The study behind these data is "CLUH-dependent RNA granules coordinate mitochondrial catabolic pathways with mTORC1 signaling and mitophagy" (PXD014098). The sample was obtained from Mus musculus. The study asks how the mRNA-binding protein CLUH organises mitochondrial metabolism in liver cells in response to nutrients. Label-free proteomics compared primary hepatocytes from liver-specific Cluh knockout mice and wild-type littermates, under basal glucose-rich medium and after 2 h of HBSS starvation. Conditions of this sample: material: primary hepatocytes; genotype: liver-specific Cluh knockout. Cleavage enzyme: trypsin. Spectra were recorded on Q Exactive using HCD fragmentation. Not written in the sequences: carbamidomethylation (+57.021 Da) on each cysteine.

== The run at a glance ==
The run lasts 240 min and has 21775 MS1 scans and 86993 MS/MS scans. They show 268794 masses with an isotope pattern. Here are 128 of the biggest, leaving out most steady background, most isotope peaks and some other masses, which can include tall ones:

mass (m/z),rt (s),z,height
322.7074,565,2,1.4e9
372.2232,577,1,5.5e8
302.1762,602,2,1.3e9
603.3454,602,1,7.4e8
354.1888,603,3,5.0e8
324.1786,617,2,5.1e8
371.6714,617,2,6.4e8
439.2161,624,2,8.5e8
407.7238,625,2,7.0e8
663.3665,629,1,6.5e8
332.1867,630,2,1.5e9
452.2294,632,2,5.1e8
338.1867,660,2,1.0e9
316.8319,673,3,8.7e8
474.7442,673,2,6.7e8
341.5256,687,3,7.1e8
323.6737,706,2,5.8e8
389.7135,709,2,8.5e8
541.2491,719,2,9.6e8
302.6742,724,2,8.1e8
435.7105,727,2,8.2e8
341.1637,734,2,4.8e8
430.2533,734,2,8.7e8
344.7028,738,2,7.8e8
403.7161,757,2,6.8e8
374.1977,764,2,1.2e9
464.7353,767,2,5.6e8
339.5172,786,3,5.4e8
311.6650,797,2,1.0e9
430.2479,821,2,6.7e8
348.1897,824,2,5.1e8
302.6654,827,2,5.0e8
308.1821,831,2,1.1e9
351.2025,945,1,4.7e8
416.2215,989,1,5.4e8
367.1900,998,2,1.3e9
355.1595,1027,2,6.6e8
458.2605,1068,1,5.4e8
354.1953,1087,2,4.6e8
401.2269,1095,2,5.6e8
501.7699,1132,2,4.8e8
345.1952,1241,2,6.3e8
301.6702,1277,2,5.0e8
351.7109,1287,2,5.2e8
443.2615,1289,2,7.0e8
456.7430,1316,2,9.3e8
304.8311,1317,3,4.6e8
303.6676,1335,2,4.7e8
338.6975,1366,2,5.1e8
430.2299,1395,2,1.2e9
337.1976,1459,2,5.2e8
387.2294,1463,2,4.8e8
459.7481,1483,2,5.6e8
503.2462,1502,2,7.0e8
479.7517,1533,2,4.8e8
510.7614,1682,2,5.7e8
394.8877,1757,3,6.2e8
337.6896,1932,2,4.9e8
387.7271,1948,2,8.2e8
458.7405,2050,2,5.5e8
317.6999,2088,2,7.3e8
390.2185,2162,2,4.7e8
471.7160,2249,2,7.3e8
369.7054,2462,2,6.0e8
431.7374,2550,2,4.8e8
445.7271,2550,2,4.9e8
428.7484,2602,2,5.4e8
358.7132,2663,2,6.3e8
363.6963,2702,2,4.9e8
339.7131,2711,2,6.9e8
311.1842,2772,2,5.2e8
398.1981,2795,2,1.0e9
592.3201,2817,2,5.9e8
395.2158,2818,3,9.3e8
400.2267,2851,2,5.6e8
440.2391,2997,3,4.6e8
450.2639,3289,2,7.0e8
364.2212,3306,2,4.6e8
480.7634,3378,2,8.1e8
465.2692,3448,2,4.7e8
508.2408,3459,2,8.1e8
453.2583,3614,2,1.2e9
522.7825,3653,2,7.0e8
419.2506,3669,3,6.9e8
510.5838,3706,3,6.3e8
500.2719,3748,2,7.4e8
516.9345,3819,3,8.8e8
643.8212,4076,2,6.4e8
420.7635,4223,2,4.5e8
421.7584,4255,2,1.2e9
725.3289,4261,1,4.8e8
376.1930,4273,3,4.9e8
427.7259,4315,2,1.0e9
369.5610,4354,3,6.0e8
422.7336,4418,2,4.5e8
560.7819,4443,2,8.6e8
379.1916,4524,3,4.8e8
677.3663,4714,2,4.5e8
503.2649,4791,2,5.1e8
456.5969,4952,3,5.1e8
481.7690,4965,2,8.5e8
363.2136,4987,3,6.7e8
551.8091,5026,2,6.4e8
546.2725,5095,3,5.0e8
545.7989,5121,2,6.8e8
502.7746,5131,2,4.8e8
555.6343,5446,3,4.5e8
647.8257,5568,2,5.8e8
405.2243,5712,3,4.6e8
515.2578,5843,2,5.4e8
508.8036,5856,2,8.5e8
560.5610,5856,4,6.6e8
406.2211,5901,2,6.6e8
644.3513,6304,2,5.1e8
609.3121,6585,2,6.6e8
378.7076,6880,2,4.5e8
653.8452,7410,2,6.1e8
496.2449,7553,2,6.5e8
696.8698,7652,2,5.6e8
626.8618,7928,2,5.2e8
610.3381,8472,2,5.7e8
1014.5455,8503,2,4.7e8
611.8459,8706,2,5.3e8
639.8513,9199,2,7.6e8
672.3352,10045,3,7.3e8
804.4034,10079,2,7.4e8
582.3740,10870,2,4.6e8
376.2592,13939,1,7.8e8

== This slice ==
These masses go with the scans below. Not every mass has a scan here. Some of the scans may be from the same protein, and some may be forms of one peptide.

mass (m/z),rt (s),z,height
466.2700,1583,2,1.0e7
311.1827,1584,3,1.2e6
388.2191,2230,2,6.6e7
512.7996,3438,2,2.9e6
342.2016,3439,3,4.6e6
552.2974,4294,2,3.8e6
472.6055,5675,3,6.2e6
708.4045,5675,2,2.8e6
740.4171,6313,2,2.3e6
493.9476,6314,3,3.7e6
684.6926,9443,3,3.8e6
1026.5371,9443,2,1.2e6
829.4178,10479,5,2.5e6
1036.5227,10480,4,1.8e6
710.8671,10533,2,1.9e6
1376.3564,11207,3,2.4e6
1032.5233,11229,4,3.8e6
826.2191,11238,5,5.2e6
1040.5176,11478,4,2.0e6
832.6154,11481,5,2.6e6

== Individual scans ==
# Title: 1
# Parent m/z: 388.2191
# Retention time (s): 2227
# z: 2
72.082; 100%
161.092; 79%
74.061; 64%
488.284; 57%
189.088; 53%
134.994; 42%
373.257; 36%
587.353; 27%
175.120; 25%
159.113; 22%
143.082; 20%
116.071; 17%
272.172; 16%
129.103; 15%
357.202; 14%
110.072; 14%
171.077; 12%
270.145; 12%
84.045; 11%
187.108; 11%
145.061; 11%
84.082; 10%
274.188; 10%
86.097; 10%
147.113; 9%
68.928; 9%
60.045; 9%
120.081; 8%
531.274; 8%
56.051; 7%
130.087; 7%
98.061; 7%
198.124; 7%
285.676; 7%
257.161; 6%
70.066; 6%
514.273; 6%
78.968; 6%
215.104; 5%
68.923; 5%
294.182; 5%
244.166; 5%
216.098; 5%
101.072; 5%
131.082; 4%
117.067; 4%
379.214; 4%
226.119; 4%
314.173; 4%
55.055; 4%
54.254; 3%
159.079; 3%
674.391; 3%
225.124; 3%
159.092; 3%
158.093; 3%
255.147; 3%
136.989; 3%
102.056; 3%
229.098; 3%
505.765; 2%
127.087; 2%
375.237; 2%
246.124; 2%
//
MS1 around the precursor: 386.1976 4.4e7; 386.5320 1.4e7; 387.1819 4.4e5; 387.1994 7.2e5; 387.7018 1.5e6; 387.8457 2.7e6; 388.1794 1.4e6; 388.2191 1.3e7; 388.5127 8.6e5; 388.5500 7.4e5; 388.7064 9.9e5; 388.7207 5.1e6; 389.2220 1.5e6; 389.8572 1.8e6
What each peak is: 72.082 immonium V, 161.092 a2, 74.061 a1, 488.284 y4, 189.088 b2, 373.257 y3, 587.353 y5, 175.120 y1, 159.113 int. SV-CO, 171.077 b2-H2O, 270.145 b3-H2O, 187.108 int. SV, 274.188 y2, 60.045 immonium S, 257.161 y2-NH3, 215.104 int. VN[Deamidated], 294.182 y5 2+, 379.214 precursor-H2O 2+, 314.173 int. VN[Deamidated]V, 674.391 y6, 158.093 y1-NH3
Potential peptides:
#1 TSVN[Deamidated]VVR, probability 99%

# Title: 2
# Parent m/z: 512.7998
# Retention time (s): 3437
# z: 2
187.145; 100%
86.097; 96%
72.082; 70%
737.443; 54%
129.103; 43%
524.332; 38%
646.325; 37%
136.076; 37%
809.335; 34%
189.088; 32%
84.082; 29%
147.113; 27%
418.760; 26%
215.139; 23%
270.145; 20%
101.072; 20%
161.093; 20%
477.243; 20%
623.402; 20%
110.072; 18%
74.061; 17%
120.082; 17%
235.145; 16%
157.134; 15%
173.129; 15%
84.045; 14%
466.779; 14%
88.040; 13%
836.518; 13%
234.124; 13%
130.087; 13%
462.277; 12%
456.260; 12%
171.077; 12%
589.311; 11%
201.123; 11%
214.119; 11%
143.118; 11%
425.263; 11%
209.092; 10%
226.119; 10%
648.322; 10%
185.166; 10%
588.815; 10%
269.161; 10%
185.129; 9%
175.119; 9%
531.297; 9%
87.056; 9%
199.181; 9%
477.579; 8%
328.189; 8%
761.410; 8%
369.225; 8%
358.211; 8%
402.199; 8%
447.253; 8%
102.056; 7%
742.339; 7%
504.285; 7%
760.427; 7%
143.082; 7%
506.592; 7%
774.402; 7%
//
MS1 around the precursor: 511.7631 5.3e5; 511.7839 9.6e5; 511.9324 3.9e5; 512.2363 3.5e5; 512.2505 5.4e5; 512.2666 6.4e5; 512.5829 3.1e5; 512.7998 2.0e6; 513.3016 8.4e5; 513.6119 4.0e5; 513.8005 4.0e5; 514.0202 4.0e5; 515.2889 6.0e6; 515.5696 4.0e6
Compared with scan 1, this peptide measures about 249.16 Da heavier. Recurring here: scan 1's b2. Moved by the same mass, divided by the ion's charge: that scan's y4 to 737.443 (y6 here), y5 to 836.518 (y7 here), y5 2+ to 418.760 (y7 2+ here).
What each peak is: 86.097 immonium L/I, 72.082 immonium V, 737.443 y6, 524.332 y4, 189.088 b2, 418.760 y7 2+, 270.145 b3-H2O, 161.093 a2, 623.402 y5, 110.072 immonium H, 74.061 a1, 836.518 y7, 462.277 y8 2+, 171.077 b2-H2O, 214.119 int. VN, 425.263 y3, 269.161 y2, 87.056 immonium N, 369.225 y6 2+, 402.199 b4, 447.253 b8 2+, 504.285 precursor-NH3 2+
Potential peptides:
#1 TSVNVVRHL, probability 99%

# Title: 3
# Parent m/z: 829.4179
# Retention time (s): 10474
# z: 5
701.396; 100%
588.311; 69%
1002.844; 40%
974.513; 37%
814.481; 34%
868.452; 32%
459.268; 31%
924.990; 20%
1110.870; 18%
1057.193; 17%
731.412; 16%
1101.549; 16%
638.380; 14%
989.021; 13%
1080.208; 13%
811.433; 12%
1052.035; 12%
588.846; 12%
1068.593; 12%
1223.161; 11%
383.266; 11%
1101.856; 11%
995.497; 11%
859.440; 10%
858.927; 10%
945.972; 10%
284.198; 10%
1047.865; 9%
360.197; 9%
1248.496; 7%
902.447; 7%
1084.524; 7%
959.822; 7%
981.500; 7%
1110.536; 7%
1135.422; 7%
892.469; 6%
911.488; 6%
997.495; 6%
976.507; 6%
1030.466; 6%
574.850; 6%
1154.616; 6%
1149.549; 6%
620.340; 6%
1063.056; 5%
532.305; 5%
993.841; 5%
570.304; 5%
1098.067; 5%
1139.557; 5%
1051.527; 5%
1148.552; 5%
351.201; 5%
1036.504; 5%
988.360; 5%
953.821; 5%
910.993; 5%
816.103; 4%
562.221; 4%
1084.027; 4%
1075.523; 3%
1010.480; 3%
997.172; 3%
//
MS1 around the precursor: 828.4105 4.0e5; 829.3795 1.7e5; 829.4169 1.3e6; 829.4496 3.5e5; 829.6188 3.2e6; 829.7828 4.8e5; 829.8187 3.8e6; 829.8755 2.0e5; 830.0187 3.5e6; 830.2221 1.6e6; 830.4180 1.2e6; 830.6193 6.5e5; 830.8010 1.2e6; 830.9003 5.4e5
What each peak is: 701.396 y6, 588.311 y5, 1002.844 b27 3+, 974.513 y8, 814.481 y7, 868.452 b16 2+, 459.268 y4, 924.990 b17 2+, 1110.870 b29 3+ iso1, 1057.193 b28 3+, 731.412 b14 2+, 638.380 b12 2+, 989.021 b18 2+, 811.433 b15 2+, 588.846 b11 2+, 1223.161 b22 2+, 383.266 int. LGIV, 859.440 b16-H2O 2+, 284.198 int. LGI, 360.197 y3, 1084.524 y18 2+ iso1, 959.822 b26 3+, 1110.536 b29 3+, 1154.616 b21 2+, 532.305 b10 2+, 570.304 y5-H2O, 1098.067 b20 2+, 351.201 y6 2+, 562.221 int. PTSM[Oxidation]E, 1084.027 y18 2+, 1010.480 y17 2+
Potential peptides:
#1 TSVNVVRHLGIVGECNIQFALHPTSM[Oxidation]EYCIIEVNAR, probability 99%

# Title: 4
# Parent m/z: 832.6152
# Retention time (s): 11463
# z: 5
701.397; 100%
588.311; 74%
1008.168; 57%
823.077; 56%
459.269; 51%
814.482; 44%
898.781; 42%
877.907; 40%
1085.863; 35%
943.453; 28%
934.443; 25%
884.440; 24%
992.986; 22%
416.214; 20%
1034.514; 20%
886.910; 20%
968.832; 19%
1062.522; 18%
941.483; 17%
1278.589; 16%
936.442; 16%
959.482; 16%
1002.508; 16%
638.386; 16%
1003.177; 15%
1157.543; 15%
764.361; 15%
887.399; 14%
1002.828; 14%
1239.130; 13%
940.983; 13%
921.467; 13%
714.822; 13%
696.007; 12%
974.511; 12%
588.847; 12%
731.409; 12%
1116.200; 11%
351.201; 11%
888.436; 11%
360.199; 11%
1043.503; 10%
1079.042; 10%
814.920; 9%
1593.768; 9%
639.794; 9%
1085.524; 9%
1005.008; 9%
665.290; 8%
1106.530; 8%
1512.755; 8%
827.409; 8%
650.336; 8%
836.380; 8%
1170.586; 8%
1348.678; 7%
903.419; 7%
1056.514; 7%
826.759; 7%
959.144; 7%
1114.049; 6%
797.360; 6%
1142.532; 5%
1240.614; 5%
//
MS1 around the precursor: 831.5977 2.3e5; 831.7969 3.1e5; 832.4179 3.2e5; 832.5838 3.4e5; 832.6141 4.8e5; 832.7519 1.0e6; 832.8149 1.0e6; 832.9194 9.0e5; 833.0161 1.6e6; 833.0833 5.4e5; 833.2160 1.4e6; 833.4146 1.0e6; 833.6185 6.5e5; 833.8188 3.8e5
What each peak is: nothing assigned
Potential peptides: no reliable match

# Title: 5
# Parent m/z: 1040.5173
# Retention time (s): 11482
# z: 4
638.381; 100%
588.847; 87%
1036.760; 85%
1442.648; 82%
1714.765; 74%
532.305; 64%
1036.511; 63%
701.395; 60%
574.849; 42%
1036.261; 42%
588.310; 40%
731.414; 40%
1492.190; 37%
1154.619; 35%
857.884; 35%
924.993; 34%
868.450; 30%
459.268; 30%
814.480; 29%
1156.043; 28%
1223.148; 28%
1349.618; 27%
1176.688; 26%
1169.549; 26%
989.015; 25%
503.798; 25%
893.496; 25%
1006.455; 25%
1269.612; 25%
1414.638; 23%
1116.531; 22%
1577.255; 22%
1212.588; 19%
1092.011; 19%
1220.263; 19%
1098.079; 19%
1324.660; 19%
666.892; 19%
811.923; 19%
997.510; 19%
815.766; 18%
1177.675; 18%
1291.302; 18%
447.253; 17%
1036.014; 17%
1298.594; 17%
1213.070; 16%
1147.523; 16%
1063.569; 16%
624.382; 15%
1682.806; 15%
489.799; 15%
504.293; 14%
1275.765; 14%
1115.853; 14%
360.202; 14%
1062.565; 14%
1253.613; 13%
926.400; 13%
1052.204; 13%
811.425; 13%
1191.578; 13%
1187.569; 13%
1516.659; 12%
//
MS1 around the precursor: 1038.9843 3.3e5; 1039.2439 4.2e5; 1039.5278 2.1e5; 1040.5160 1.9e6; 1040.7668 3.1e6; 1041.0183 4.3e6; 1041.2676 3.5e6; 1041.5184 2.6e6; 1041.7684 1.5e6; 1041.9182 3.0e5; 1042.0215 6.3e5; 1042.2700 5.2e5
What each peak is: nothing assigned
Potential peptides: no reliable match

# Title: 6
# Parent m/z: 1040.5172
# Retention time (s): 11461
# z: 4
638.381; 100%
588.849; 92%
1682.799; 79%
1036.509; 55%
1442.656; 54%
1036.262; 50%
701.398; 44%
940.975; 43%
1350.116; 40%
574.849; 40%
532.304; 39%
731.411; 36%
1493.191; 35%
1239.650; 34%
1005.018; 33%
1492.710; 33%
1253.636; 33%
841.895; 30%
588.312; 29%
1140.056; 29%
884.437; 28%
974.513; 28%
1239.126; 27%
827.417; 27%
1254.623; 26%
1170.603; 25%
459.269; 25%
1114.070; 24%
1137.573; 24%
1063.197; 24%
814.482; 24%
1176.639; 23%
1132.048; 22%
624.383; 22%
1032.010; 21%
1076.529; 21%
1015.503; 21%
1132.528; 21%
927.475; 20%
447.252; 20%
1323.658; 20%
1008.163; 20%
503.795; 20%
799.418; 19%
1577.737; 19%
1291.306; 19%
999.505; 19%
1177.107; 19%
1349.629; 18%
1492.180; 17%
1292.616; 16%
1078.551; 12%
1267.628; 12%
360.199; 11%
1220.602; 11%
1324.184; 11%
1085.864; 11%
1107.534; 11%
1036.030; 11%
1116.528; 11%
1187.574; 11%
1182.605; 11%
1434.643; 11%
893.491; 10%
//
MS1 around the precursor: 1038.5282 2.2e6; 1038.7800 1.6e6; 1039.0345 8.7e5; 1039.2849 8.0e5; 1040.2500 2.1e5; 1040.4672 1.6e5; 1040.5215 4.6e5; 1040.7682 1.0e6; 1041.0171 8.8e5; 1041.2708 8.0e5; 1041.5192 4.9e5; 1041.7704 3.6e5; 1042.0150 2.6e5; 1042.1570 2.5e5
What each peak is: nothing assigned
Potential peptides: not identified

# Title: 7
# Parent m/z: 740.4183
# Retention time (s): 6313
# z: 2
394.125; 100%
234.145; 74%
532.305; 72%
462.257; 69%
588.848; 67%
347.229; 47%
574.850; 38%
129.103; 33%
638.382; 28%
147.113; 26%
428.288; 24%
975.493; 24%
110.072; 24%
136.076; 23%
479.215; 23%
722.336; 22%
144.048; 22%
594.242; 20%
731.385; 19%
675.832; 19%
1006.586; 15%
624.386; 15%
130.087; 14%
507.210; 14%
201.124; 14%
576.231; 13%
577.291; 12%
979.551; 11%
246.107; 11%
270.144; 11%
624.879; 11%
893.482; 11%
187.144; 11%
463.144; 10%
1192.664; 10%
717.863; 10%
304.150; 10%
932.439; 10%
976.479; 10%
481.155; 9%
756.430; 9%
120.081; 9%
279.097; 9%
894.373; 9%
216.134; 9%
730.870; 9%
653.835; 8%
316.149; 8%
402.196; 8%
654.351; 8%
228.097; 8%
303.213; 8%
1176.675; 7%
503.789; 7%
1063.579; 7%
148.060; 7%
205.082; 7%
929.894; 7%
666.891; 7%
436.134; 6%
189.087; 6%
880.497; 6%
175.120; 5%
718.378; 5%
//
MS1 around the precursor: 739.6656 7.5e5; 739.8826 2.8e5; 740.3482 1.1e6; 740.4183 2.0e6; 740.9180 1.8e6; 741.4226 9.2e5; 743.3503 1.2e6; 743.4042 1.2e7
Relative to scan 2, this peptide measures about 455.24 Da heavier. Shared peaks include that scan's b2 and b4. Moved by the same mass: scan 2's y3 to 880.497 (y8 here), y4 to 979.551 (y9 here), y6 to 1192.664 (y11 here).
What each peak is: 532.305 b10 2+, 588.848 b11 2+, 638.382 b12 2+, 110.072 immonium H, 1006.586 b9, 979.551 y9, 270.144 b3-H2O, 893.482 b8, 1192.664 y11, 304.150 y3, 756.430 b7, 402.196 b4, 1176.675 b11, 503.789 b9 2+, 148.060 y1, 205.082 y2, 666.891 b13 2+, 189.087 b2, 880.497 y8
Potential peptides:
#1 TSVNVVRHLGIVGE, probability 99%

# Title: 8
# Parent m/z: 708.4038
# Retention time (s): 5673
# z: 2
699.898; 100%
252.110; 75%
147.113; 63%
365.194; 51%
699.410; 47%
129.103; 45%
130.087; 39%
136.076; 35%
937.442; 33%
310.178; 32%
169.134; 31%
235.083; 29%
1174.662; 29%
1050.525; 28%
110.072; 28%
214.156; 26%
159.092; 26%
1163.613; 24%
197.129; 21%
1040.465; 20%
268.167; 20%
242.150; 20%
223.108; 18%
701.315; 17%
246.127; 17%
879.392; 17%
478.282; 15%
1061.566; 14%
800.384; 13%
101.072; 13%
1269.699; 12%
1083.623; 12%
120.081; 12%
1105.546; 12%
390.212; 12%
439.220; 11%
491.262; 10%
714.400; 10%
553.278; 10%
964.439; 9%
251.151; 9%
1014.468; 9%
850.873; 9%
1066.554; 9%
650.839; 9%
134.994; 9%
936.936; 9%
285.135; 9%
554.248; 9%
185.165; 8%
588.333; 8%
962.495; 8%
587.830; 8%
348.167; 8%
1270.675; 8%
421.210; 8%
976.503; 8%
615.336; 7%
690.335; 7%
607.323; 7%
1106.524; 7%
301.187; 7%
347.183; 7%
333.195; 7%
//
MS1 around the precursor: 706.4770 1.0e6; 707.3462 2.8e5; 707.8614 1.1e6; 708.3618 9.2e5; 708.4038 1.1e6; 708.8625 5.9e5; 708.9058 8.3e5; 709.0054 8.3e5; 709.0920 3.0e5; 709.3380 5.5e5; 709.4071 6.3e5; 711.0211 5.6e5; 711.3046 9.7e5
What each peak is: 699.898 precursor-NH3 2+, 147.113 y1, 699.410 precursor-H2O 2+, 129.103 y1-H2O, 130.087 y1-NH3, 1174.662 y10, 214.156 a2, 159.092 immonium W, 242.150 b2, 1061.566 y9, 101.072 a1, 1269.699 b11, 1083.623 b10, 390.212 y3, 491.262 y4, 588.333 y10 2+ iso1, 962.495 y8, 587.830 y10 2+, 333.195 y2
Potential peptides:
#1 QILVERSVTGWK, probability 99%

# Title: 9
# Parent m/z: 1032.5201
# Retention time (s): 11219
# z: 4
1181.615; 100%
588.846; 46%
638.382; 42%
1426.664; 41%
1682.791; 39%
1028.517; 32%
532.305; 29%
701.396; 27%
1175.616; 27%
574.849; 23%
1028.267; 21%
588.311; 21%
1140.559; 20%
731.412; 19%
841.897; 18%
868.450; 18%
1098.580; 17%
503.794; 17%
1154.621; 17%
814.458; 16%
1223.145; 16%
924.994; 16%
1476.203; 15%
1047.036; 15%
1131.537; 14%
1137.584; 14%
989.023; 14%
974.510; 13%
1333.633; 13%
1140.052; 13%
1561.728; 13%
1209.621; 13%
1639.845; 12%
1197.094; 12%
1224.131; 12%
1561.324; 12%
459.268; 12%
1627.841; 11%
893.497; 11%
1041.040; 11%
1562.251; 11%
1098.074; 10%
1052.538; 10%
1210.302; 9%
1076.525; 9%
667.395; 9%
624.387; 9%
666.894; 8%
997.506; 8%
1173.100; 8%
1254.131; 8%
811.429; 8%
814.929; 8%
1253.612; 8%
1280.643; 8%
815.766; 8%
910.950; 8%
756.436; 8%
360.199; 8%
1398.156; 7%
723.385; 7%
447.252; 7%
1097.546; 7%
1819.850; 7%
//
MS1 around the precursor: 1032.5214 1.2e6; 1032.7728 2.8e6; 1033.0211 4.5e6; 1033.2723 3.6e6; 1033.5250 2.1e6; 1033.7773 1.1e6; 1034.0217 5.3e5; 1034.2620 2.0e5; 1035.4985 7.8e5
Relative to scan 3, this peptide measures about 16.00 Da lighter. Shared peaks include scan 3's b20 2+, b21 2+, b22 2+, y3, y4, y5, y6 and y8. Shifted by that mass, divided by the ion's charge: that scan's b27 3+ to 997.506.
What each peak is: 588.846 b11 2+, 638.382 b12 2+, 1426.664 y24 2+, 1682.791 y14, 1028.517 precursor-NH3 4+ iso1, 532.305 b10 2+, 701.396 y6, 1028.267 precursor-NH3 4+, 588.311 y5, 1140.559 y19 2+ iso1, 731.412 b14 2+, 841.897 y14 2+, 868.450 b16 2+, 1098.580 b20 2+ iso1, 503.794 b9 2+, 1154.621 b21 2+, 1223.145 b22 2+, 924.994 b17 2+, 1476.203 y25 2+, 1131.537 y19-NH3 2+, 1137.584 y9, 989.023 b18 2+, 974.510 y8, 1333.633 y22 2+, 1140.052 y19 2+, 459.268 y4, 893.497 b8, 1098.074 b20 2+, 667.395 b13 2+ iso1, 666.894 b13 2+, 997.506 b27 3+, 811.429 b15 2+, 1253.612 y21 2+, 1280.643 y33 3+, 815.766 b22 3+, 756.436 b7, 360.199 y3, 1398.156 y23 2+, 447.252 b8 2+, 1819.850 y15
Potential peptides:
#1 TSVNVVRHLGIVGECNIQFALHPTSMEYCIIEVNAR, probability 99%

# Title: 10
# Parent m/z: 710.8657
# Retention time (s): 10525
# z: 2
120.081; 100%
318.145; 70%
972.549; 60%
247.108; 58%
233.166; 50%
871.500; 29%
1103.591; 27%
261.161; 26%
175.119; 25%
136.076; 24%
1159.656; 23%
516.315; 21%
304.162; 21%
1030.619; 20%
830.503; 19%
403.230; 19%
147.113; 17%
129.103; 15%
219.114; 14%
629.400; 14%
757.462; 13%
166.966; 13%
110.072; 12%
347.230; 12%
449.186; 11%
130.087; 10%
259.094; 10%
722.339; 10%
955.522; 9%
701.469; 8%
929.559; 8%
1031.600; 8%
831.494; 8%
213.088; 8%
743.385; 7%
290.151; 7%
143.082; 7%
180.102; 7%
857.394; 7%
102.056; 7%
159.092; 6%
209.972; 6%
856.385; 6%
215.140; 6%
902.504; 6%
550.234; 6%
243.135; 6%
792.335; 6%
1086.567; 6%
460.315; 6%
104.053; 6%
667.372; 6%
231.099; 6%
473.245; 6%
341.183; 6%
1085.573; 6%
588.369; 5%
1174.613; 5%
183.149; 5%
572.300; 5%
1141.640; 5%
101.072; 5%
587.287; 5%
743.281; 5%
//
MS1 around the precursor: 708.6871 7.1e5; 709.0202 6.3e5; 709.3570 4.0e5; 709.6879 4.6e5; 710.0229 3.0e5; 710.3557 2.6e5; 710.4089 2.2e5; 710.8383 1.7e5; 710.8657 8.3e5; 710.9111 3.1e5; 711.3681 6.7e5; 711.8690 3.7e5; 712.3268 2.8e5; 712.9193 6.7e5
What each peak is: 120.081 immonium F, 318.145 b3, 972.549 y8, 247.108 b2, 871.500 y7, 1103.591 y9, 175.119 y1, 516.315 y4, 304.162 y2, 403.230 y3, 219.114 a2, 629.400 y5, 757.462 y6, 449.186 b4, 955.522 y8-NH3, 290.151 a3, 102.056 immonium E, 550.234 b5, 792.335 b7, 1086.567 y9-NH3, 104.053 immonium M, 1085.573 y9-H2O, 101.072 immonium Q
Potential peptides:
#1 [Formyl]-AFAMTNQILVER, probability 90%

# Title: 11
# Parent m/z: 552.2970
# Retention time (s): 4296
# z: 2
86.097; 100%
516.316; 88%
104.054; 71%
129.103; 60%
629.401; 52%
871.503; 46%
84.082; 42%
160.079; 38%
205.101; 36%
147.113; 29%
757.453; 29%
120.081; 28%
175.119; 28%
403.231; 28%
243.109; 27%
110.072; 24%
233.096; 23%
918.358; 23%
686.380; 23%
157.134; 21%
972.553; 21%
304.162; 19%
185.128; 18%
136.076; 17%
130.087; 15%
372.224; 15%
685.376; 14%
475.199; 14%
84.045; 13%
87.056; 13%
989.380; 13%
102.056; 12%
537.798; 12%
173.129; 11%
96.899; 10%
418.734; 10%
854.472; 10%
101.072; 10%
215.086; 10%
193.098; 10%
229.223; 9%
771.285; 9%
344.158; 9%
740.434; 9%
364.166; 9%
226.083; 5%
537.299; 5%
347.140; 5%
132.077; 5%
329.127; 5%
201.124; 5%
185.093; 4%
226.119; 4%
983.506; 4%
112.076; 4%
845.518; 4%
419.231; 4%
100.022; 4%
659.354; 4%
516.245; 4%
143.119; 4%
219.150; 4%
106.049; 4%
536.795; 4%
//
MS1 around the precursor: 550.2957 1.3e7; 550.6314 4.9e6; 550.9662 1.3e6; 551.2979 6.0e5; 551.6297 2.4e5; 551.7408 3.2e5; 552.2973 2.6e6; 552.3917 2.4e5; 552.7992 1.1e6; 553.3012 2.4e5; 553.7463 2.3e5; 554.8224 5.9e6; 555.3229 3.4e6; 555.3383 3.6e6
Compared with scan 10, this peptide measures about 317.14 Da lighter. The peaks in common include scan 10's y1, y2, y3, y4, y5, y6, y7 and y8. Moved by the same mass: that scan's b5 to 233.096 (b2 here), b7 to 475.199 (b4 here).
What each peak is: 86.097 immonium L/I, 516.316 y4, 104.054 immonium M, 629.401 y5, 871.503 y7, 205.101 a2, 757.453 y6, 175.119 y1, 403.231 y3, 243.109 int. NQ, 233.096 b2, 972.553 y8, 304.162 y2, 475.199 b4, 84.045 immonium E-H2O, 87.056 immonium N, 102.056 immonium E, 854.472 y7-NH3, 101.072 immonium Q, 215.086 b2-H2O, 344.158 int. TNQ, 740.434 y6-NH3, 347.140 b3, 329.127 b3-H2O
Potential peptides:
#1 MTNQILVER, probability 99%

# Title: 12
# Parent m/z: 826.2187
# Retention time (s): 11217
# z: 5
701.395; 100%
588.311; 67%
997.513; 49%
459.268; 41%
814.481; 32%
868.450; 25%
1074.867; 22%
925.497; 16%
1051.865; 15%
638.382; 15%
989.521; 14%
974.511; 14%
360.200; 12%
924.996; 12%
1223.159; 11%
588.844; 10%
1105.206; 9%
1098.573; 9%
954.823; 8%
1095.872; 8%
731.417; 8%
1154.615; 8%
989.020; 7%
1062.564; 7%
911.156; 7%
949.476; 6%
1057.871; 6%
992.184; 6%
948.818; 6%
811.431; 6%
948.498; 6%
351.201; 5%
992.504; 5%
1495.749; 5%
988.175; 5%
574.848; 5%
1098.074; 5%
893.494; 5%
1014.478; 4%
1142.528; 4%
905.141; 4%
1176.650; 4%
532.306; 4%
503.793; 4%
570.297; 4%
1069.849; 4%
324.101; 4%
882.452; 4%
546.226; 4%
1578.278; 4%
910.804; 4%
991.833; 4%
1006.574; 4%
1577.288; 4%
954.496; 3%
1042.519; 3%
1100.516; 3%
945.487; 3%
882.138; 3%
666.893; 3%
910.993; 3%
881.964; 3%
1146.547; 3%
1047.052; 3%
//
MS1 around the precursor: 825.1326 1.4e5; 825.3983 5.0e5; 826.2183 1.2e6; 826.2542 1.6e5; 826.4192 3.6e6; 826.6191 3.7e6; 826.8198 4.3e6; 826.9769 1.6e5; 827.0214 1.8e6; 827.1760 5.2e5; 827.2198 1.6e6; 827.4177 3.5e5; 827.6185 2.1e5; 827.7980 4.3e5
Same neutral mass as scan 9, at another charge and at about the same time. Shared peaks include scan 9's b21 2+, b22 2+, b27 3+, y3, y4, y5, y6 and y8.
What each peak is: 701.395 y6, 588.311 y5, 997.513 b27 3+, 459.268 y4, 814.481 y7, 868.450 b16 2+, 925.497 b17 2+ iso1, 1051.865 b28 3+, 638.382 b12 2+, 989.521 b18 2+ iso1, 974.511 y8, 360.200 y3, 924.996 b17 2+, 1223.159 b22 2+, 588.844 b11 2+, 1105.206 b29 3+, 1098.573 b20 2+ iso1, 954.823 b26 3+ iso1, 731.417 b14 2+, 1154.615 b21 2+, 989.020 b18 2+, 1062.564 b19 2+, 811.431 b15 2+, 351.201 y6 2+, 1495.749 b27 2+, 1098.074 b20 2+, 893.494 b8, 532.306 b10 2+, 503.793 b9 2+, 570.297 y5-H2O, 324.101 int. YC, 546.226 int. PTSME, 910.804 b25 3+, 1006.574 b9, 1577.288 b28 2+, 954.496 b26 3+, 666.893 b13 2+
Potential peptides:
#1 TSVNVVRHLGIVGECNIQFALHPTSMEYCIIEVNAR, probability 99%

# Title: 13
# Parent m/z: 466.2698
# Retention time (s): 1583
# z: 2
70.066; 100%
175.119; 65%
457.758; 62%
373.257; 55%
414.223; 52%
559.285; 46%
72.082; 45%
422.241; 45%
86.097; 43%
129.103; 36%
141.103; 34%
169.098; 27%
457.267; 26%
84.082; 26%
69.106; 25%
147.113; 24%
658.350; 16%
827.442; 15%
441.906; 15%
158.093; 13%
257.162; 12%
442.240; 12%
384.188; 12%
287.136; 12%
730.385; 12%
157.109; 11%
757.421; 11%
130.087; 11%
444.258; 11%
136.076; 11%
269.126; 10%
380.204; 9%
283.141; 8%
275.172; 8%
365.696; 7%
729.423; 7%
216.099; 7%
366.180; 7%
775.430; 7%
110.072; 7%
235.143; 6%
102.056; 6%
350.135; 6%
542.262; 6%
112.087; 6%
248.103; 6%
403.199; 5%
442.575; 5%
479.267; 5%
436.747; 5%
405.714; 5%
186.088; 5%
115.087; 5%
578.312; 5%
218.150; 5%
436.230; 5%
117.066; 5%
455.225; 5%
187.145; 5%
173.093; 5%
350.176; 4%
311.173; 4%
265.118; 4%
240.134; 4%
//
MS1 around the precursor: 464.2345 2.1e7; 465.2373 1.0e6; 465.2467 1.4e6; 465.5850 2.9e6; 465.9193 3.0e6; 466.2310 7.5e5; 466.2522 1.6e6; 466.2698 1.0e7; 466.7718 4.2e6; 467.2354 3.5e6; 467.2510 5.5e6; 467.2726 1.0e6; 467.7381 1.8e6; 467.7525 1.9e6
What each peak is: 175.119 y1, 457.758 precursor-NH3 2+, 373.257 y3, 559.285 b5, 72.082 immonium V, 457.267 precursor-H2O 2+, 658.350 b6, 158.093 y1-NH3, 257.162 y2-NH3, 157.109 y1-H2O, 757.421 b7, 444.258 b4, 729.423 a7, 775.430 y7, 542.262 b5-NH3, 112.087 immonium R-NH3
Potential peptides:
#1 RTSVN[Deamidated]VVR, probability 99%

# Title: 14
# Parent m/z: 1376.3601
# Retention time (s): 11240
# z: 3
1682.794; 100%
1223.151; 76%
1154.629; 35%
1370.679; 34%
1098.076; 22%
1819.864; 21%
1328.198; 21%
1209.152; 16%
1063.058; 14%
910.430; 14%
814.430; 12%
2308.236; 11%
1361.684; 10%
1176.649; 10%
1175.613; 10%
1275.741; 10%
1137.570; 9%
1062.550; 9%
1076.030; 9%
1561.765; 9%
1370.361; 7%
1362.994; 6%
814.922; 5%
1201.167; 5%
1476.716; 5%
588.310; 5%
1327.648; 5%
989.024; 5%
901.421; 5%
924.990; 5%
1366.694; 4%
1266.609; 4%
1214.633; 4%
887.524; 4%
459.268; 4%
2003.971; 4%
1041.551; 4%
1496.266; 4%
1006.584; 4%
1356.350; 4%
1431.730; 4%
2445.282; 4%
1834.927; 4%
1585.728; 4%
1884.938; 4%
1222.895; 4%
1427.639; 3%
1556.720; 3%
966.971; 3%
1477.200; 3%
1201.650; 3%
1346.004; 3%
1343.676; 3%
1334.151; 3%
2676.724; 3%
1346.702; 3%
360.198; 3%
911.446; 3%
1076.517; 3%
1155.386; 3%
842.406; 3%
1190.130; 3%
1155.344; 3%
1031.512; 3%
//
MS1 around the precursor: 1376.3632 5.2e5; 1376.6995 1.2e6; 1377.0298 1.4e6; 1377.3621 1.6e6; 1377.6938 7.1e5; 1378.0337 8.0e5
Same neutral mass as scan 12, in a different charge state and at about the same time. Recurring here: scan 12's b18 2+, b19 2+, b20 2+, b21 2+, b22 2+, y3, y4 and y5.
What each peak is: 1682.794 y14, 1223.151 b22 2+, 1154.629 b21 2+, 1370.679 precursor-NH3 3+, 1098.076 b20 2+, 1819.864 y15, 1063.058 b19 2+ iso1, 910.430 y15 2+, 2308.236 b21, 1275.741 b12, 1137.570 y9, 1062.550 b19 2+, 1076.030 y18 2+, 1370.361 precursor-H2O 3+, 588.310 y5, 989.024 b18 2+, 901.421 y15-H2O 2+, 924.990 b17 2+, 1266.609 y10, 1214.633 b22-NH3 2+, 459.268 y4, 2003.971 y17, 1006.584 b9, 2445.282 b22, 1834.927 b32 2+, 1585.728 y13, 966.971 y16 2+, 360.198 y3
Potential peptides:
#1 TSVNVVRHLGIVGECNIQFALHPTSMEYCIIEVNAR, probability 90%

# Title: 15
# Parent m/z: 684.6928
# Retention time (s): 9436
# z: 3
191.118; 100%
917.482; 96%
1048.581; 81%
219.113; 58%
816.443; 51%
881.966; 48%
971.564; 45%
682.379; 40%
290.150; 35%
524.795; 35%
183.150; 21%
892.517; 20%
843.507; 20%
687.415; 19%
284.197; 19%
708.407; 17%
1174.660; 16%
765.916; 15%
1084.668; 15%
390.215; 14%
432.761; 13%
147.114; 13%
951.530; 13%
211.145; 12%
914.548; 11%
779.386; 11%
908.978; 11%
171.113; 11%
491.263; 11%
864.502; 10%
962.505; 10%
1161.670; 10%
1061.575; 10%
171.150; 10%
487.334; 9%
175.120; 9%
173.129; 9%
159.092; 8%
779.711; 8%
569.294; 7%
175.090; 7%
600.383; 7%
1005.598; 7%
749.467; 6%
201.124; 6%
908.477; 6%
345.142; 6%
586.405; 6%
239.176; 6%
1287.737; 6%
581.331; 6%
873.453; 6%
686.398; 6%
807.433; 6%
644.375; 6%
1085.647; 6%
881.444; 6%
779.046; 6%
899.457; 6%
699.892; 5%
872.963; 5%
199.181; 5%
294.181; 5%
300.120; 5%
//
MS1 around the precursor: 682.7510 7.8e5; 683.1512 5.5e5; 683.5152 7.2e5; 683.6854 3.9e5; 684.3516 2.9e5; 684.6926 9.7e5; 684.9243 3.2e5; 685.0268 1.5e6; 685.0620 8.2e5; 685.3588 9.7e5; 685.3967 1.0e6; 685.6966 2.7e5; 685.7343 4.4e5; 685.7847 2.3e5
Against scan 8, the neutral mass is about 636.26 Da heavier. The peaks in common include scan 8's y1, y3, y4, y8, y9 and y10.
What each peak is: 191.118 a2, 917.482 y16 2+, 219.113 b2, 816.443 y14 2+, 881.966 y15 2+, 290.150 b3, 708.407 y12 2+, 1174.660 y10, 765.916 y13 2+, 390.215 y3, 147.114 y1, 908.978 y16-NH3 2+, 491.263 y4, 962.505 y8, 1061.575 y9, 173.129 int. VT-CO, 159.092 immonium W, 201.124 int. VT, 908.477 y16-H2O 2+, 345.142 int. TN[Deamidated]Q, 1287.737 y11, 873.453 y15-NH3 2+, 807.433 y14-H2O 2+, 644.375 y11 2+, 699.892 y12-NH3 2+, 872.963 y15-H2O 2+
Potential peptides:
#1 AFAMTN[Deamidated]QILVERSVTGWK, probability 95%
#2 AFAMTNQ[Deamidated]ILVERSVTGWK, probability 5%

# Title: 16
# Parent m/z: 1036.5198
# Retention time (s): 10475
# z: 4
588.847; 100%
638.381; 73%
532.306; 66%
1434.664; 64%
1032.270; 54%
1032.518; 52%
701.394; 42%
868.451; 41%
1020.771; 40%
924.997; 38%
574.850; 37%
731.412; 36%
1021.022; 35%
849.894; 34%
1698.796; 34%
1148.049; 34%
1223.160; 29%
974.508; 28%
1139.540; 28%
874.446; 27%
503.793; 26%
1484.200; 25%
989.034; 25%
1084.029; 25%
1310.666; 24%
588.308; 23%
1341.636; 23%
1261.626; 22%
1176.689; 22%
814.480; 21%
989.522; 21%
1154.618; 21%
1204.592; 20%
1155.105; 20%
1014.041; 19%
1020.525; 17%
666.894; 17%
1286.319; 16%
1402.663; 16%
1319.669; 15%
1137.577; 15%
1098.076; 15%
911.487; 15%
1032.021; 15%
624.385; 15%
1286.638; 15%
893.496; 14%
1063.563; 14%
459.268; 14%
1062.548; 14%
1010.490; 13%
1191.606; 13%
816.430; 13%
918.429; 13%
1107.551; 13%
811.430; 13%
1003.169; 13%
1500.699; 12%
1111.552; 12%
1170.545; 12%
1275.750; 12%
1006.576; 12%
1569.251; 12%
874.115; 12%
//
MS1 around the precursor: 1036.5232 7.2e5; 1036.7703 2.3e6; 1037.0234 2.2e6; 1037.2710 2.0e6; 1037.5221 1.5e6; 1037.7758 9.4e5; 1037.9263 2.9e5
The same neutral mass as scan 3, at another charge and at about the same time. The peaks in common include scan 3's b22 2+, y4, y5, y6, y7, y8, y17 2+ and y18 2+.
What each peak is: 588.847 b11 2+, 638.381 b12 2+, 532.306 b10 2+, 1434.664 y24 2+, 1032.270 precursor-NH3 4+, 1032.518 precursor-NH3 4+ iso1, 701.394 y6, 868.451 b16 2+, 1020.771 precursor-CH4SO 4+ iso1, 924.997 b17 2+, 731.412 b14 2+, 1021.022 precursor-CH4SO 4+ iso2, 849.894 y14 2+, 1698.796 y14, 1148.049 y19 2+, 1223.160 b22 2+, 974.508 y8, 1139.540 y19-NH3 2+, 503.793 b9 2+, 1484.200 y25 2+, 989.034 b18 2+, 1084.029 y18 2+, 588.308 y5, 1341.636 y22 2+, 1261.626 y21 2+, 1176.689 b11, 814.480 y7, 1154.618 b21 2+, 1204.592 y20 2+, 1020.525 precursor-CH4SO 4+, 666.894 b13 2+, 1402.663 y24-CH4SO 2+, 1137.577 y9, 1098.076 b20 2+, 1032.021 precursor-H2O 4+, 893.496 b8, 459.268 y4, 1062.548 b19 2+, 1010.490 y17 2+, 918.429 y15 2+, 811.430 b15 2+, 1500.699 y12, 1275.750 b12, 1006.576 b9, 1569.251 y27 2+
Potential peptides:
#1 TSVNVVRHLGIVGECNIQFALHPTSM[Oxidation]EYCIIEVNAR, probability 99%

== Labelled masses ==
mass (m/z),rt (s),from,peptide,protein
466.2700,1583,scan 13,RTSVN[Deamidated]VVR,Cps1
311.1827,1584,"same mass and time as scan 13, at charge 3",RTSVN[Deamidated]VVR,Cps1
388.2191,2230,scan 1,TSVN[Deamidated]VVR,Cps1
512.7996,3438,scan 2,TSVNVVRHL,Cps1
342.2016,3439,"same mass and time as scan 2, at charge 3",TSVNVVRHL,Cps1
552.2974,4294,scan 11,MTNQILVER,Cps1
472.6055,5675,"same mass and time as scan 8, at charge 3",QILVERSVTGWK,Cps1
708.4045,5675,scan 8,QILVERSVTGWK,Cps1
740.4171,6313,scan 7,TSVNVVRHLGIVGE,Cps1
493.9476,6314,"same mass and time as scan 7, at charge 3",TSVNVVRHLGIVGE,Cps1
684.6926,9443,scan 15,AFAMTN[Deamidated]QILVERSVTGWK (site uncertain),Cps1
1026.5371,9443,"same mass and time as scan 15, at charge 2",AFAMTN[Deamidated]QILVERSVTGWK (site uncertain),Cps1
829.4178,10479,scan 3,TSVNVVRHLGIVGECNIQFALHPTSM[Oxidation]EYCIIEVNAR,Cps1
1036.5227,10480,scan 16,TSVNVVRHLGIVGECNIQFALHPTSM[Oxidation]EYCIIEVNAR,Cps1
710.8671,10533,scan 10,[Formyl]-AFAMTNQILVER,Cps1
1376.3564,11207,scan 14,TSVNVVRHLGIVGECNIQFALHPTSMEYCIIEVNAR,Cps1
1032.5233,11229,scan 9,TSVNVVRHLGIVGECNIQFALHPTSMEYCIIEVNAR,Cps1
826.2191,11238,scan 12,TSVNVVRHLGIVGECNIQFALHPTSMEYCIIEVNAR,Cps1
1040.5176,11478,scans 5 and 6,no label,-
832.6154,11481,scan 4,no label,-

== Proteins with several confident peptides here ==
- Scans 1, 2, 3, 7, 8, 9, 10, 11, 12, 13, 14, 15 and 16: 9 peptides of Carbamoyl-phosphate synthase [ammonia], mitochondrial (Cps1, Q8C196). These scans cover residues 613-630 and 682-718 of its 1500 residues.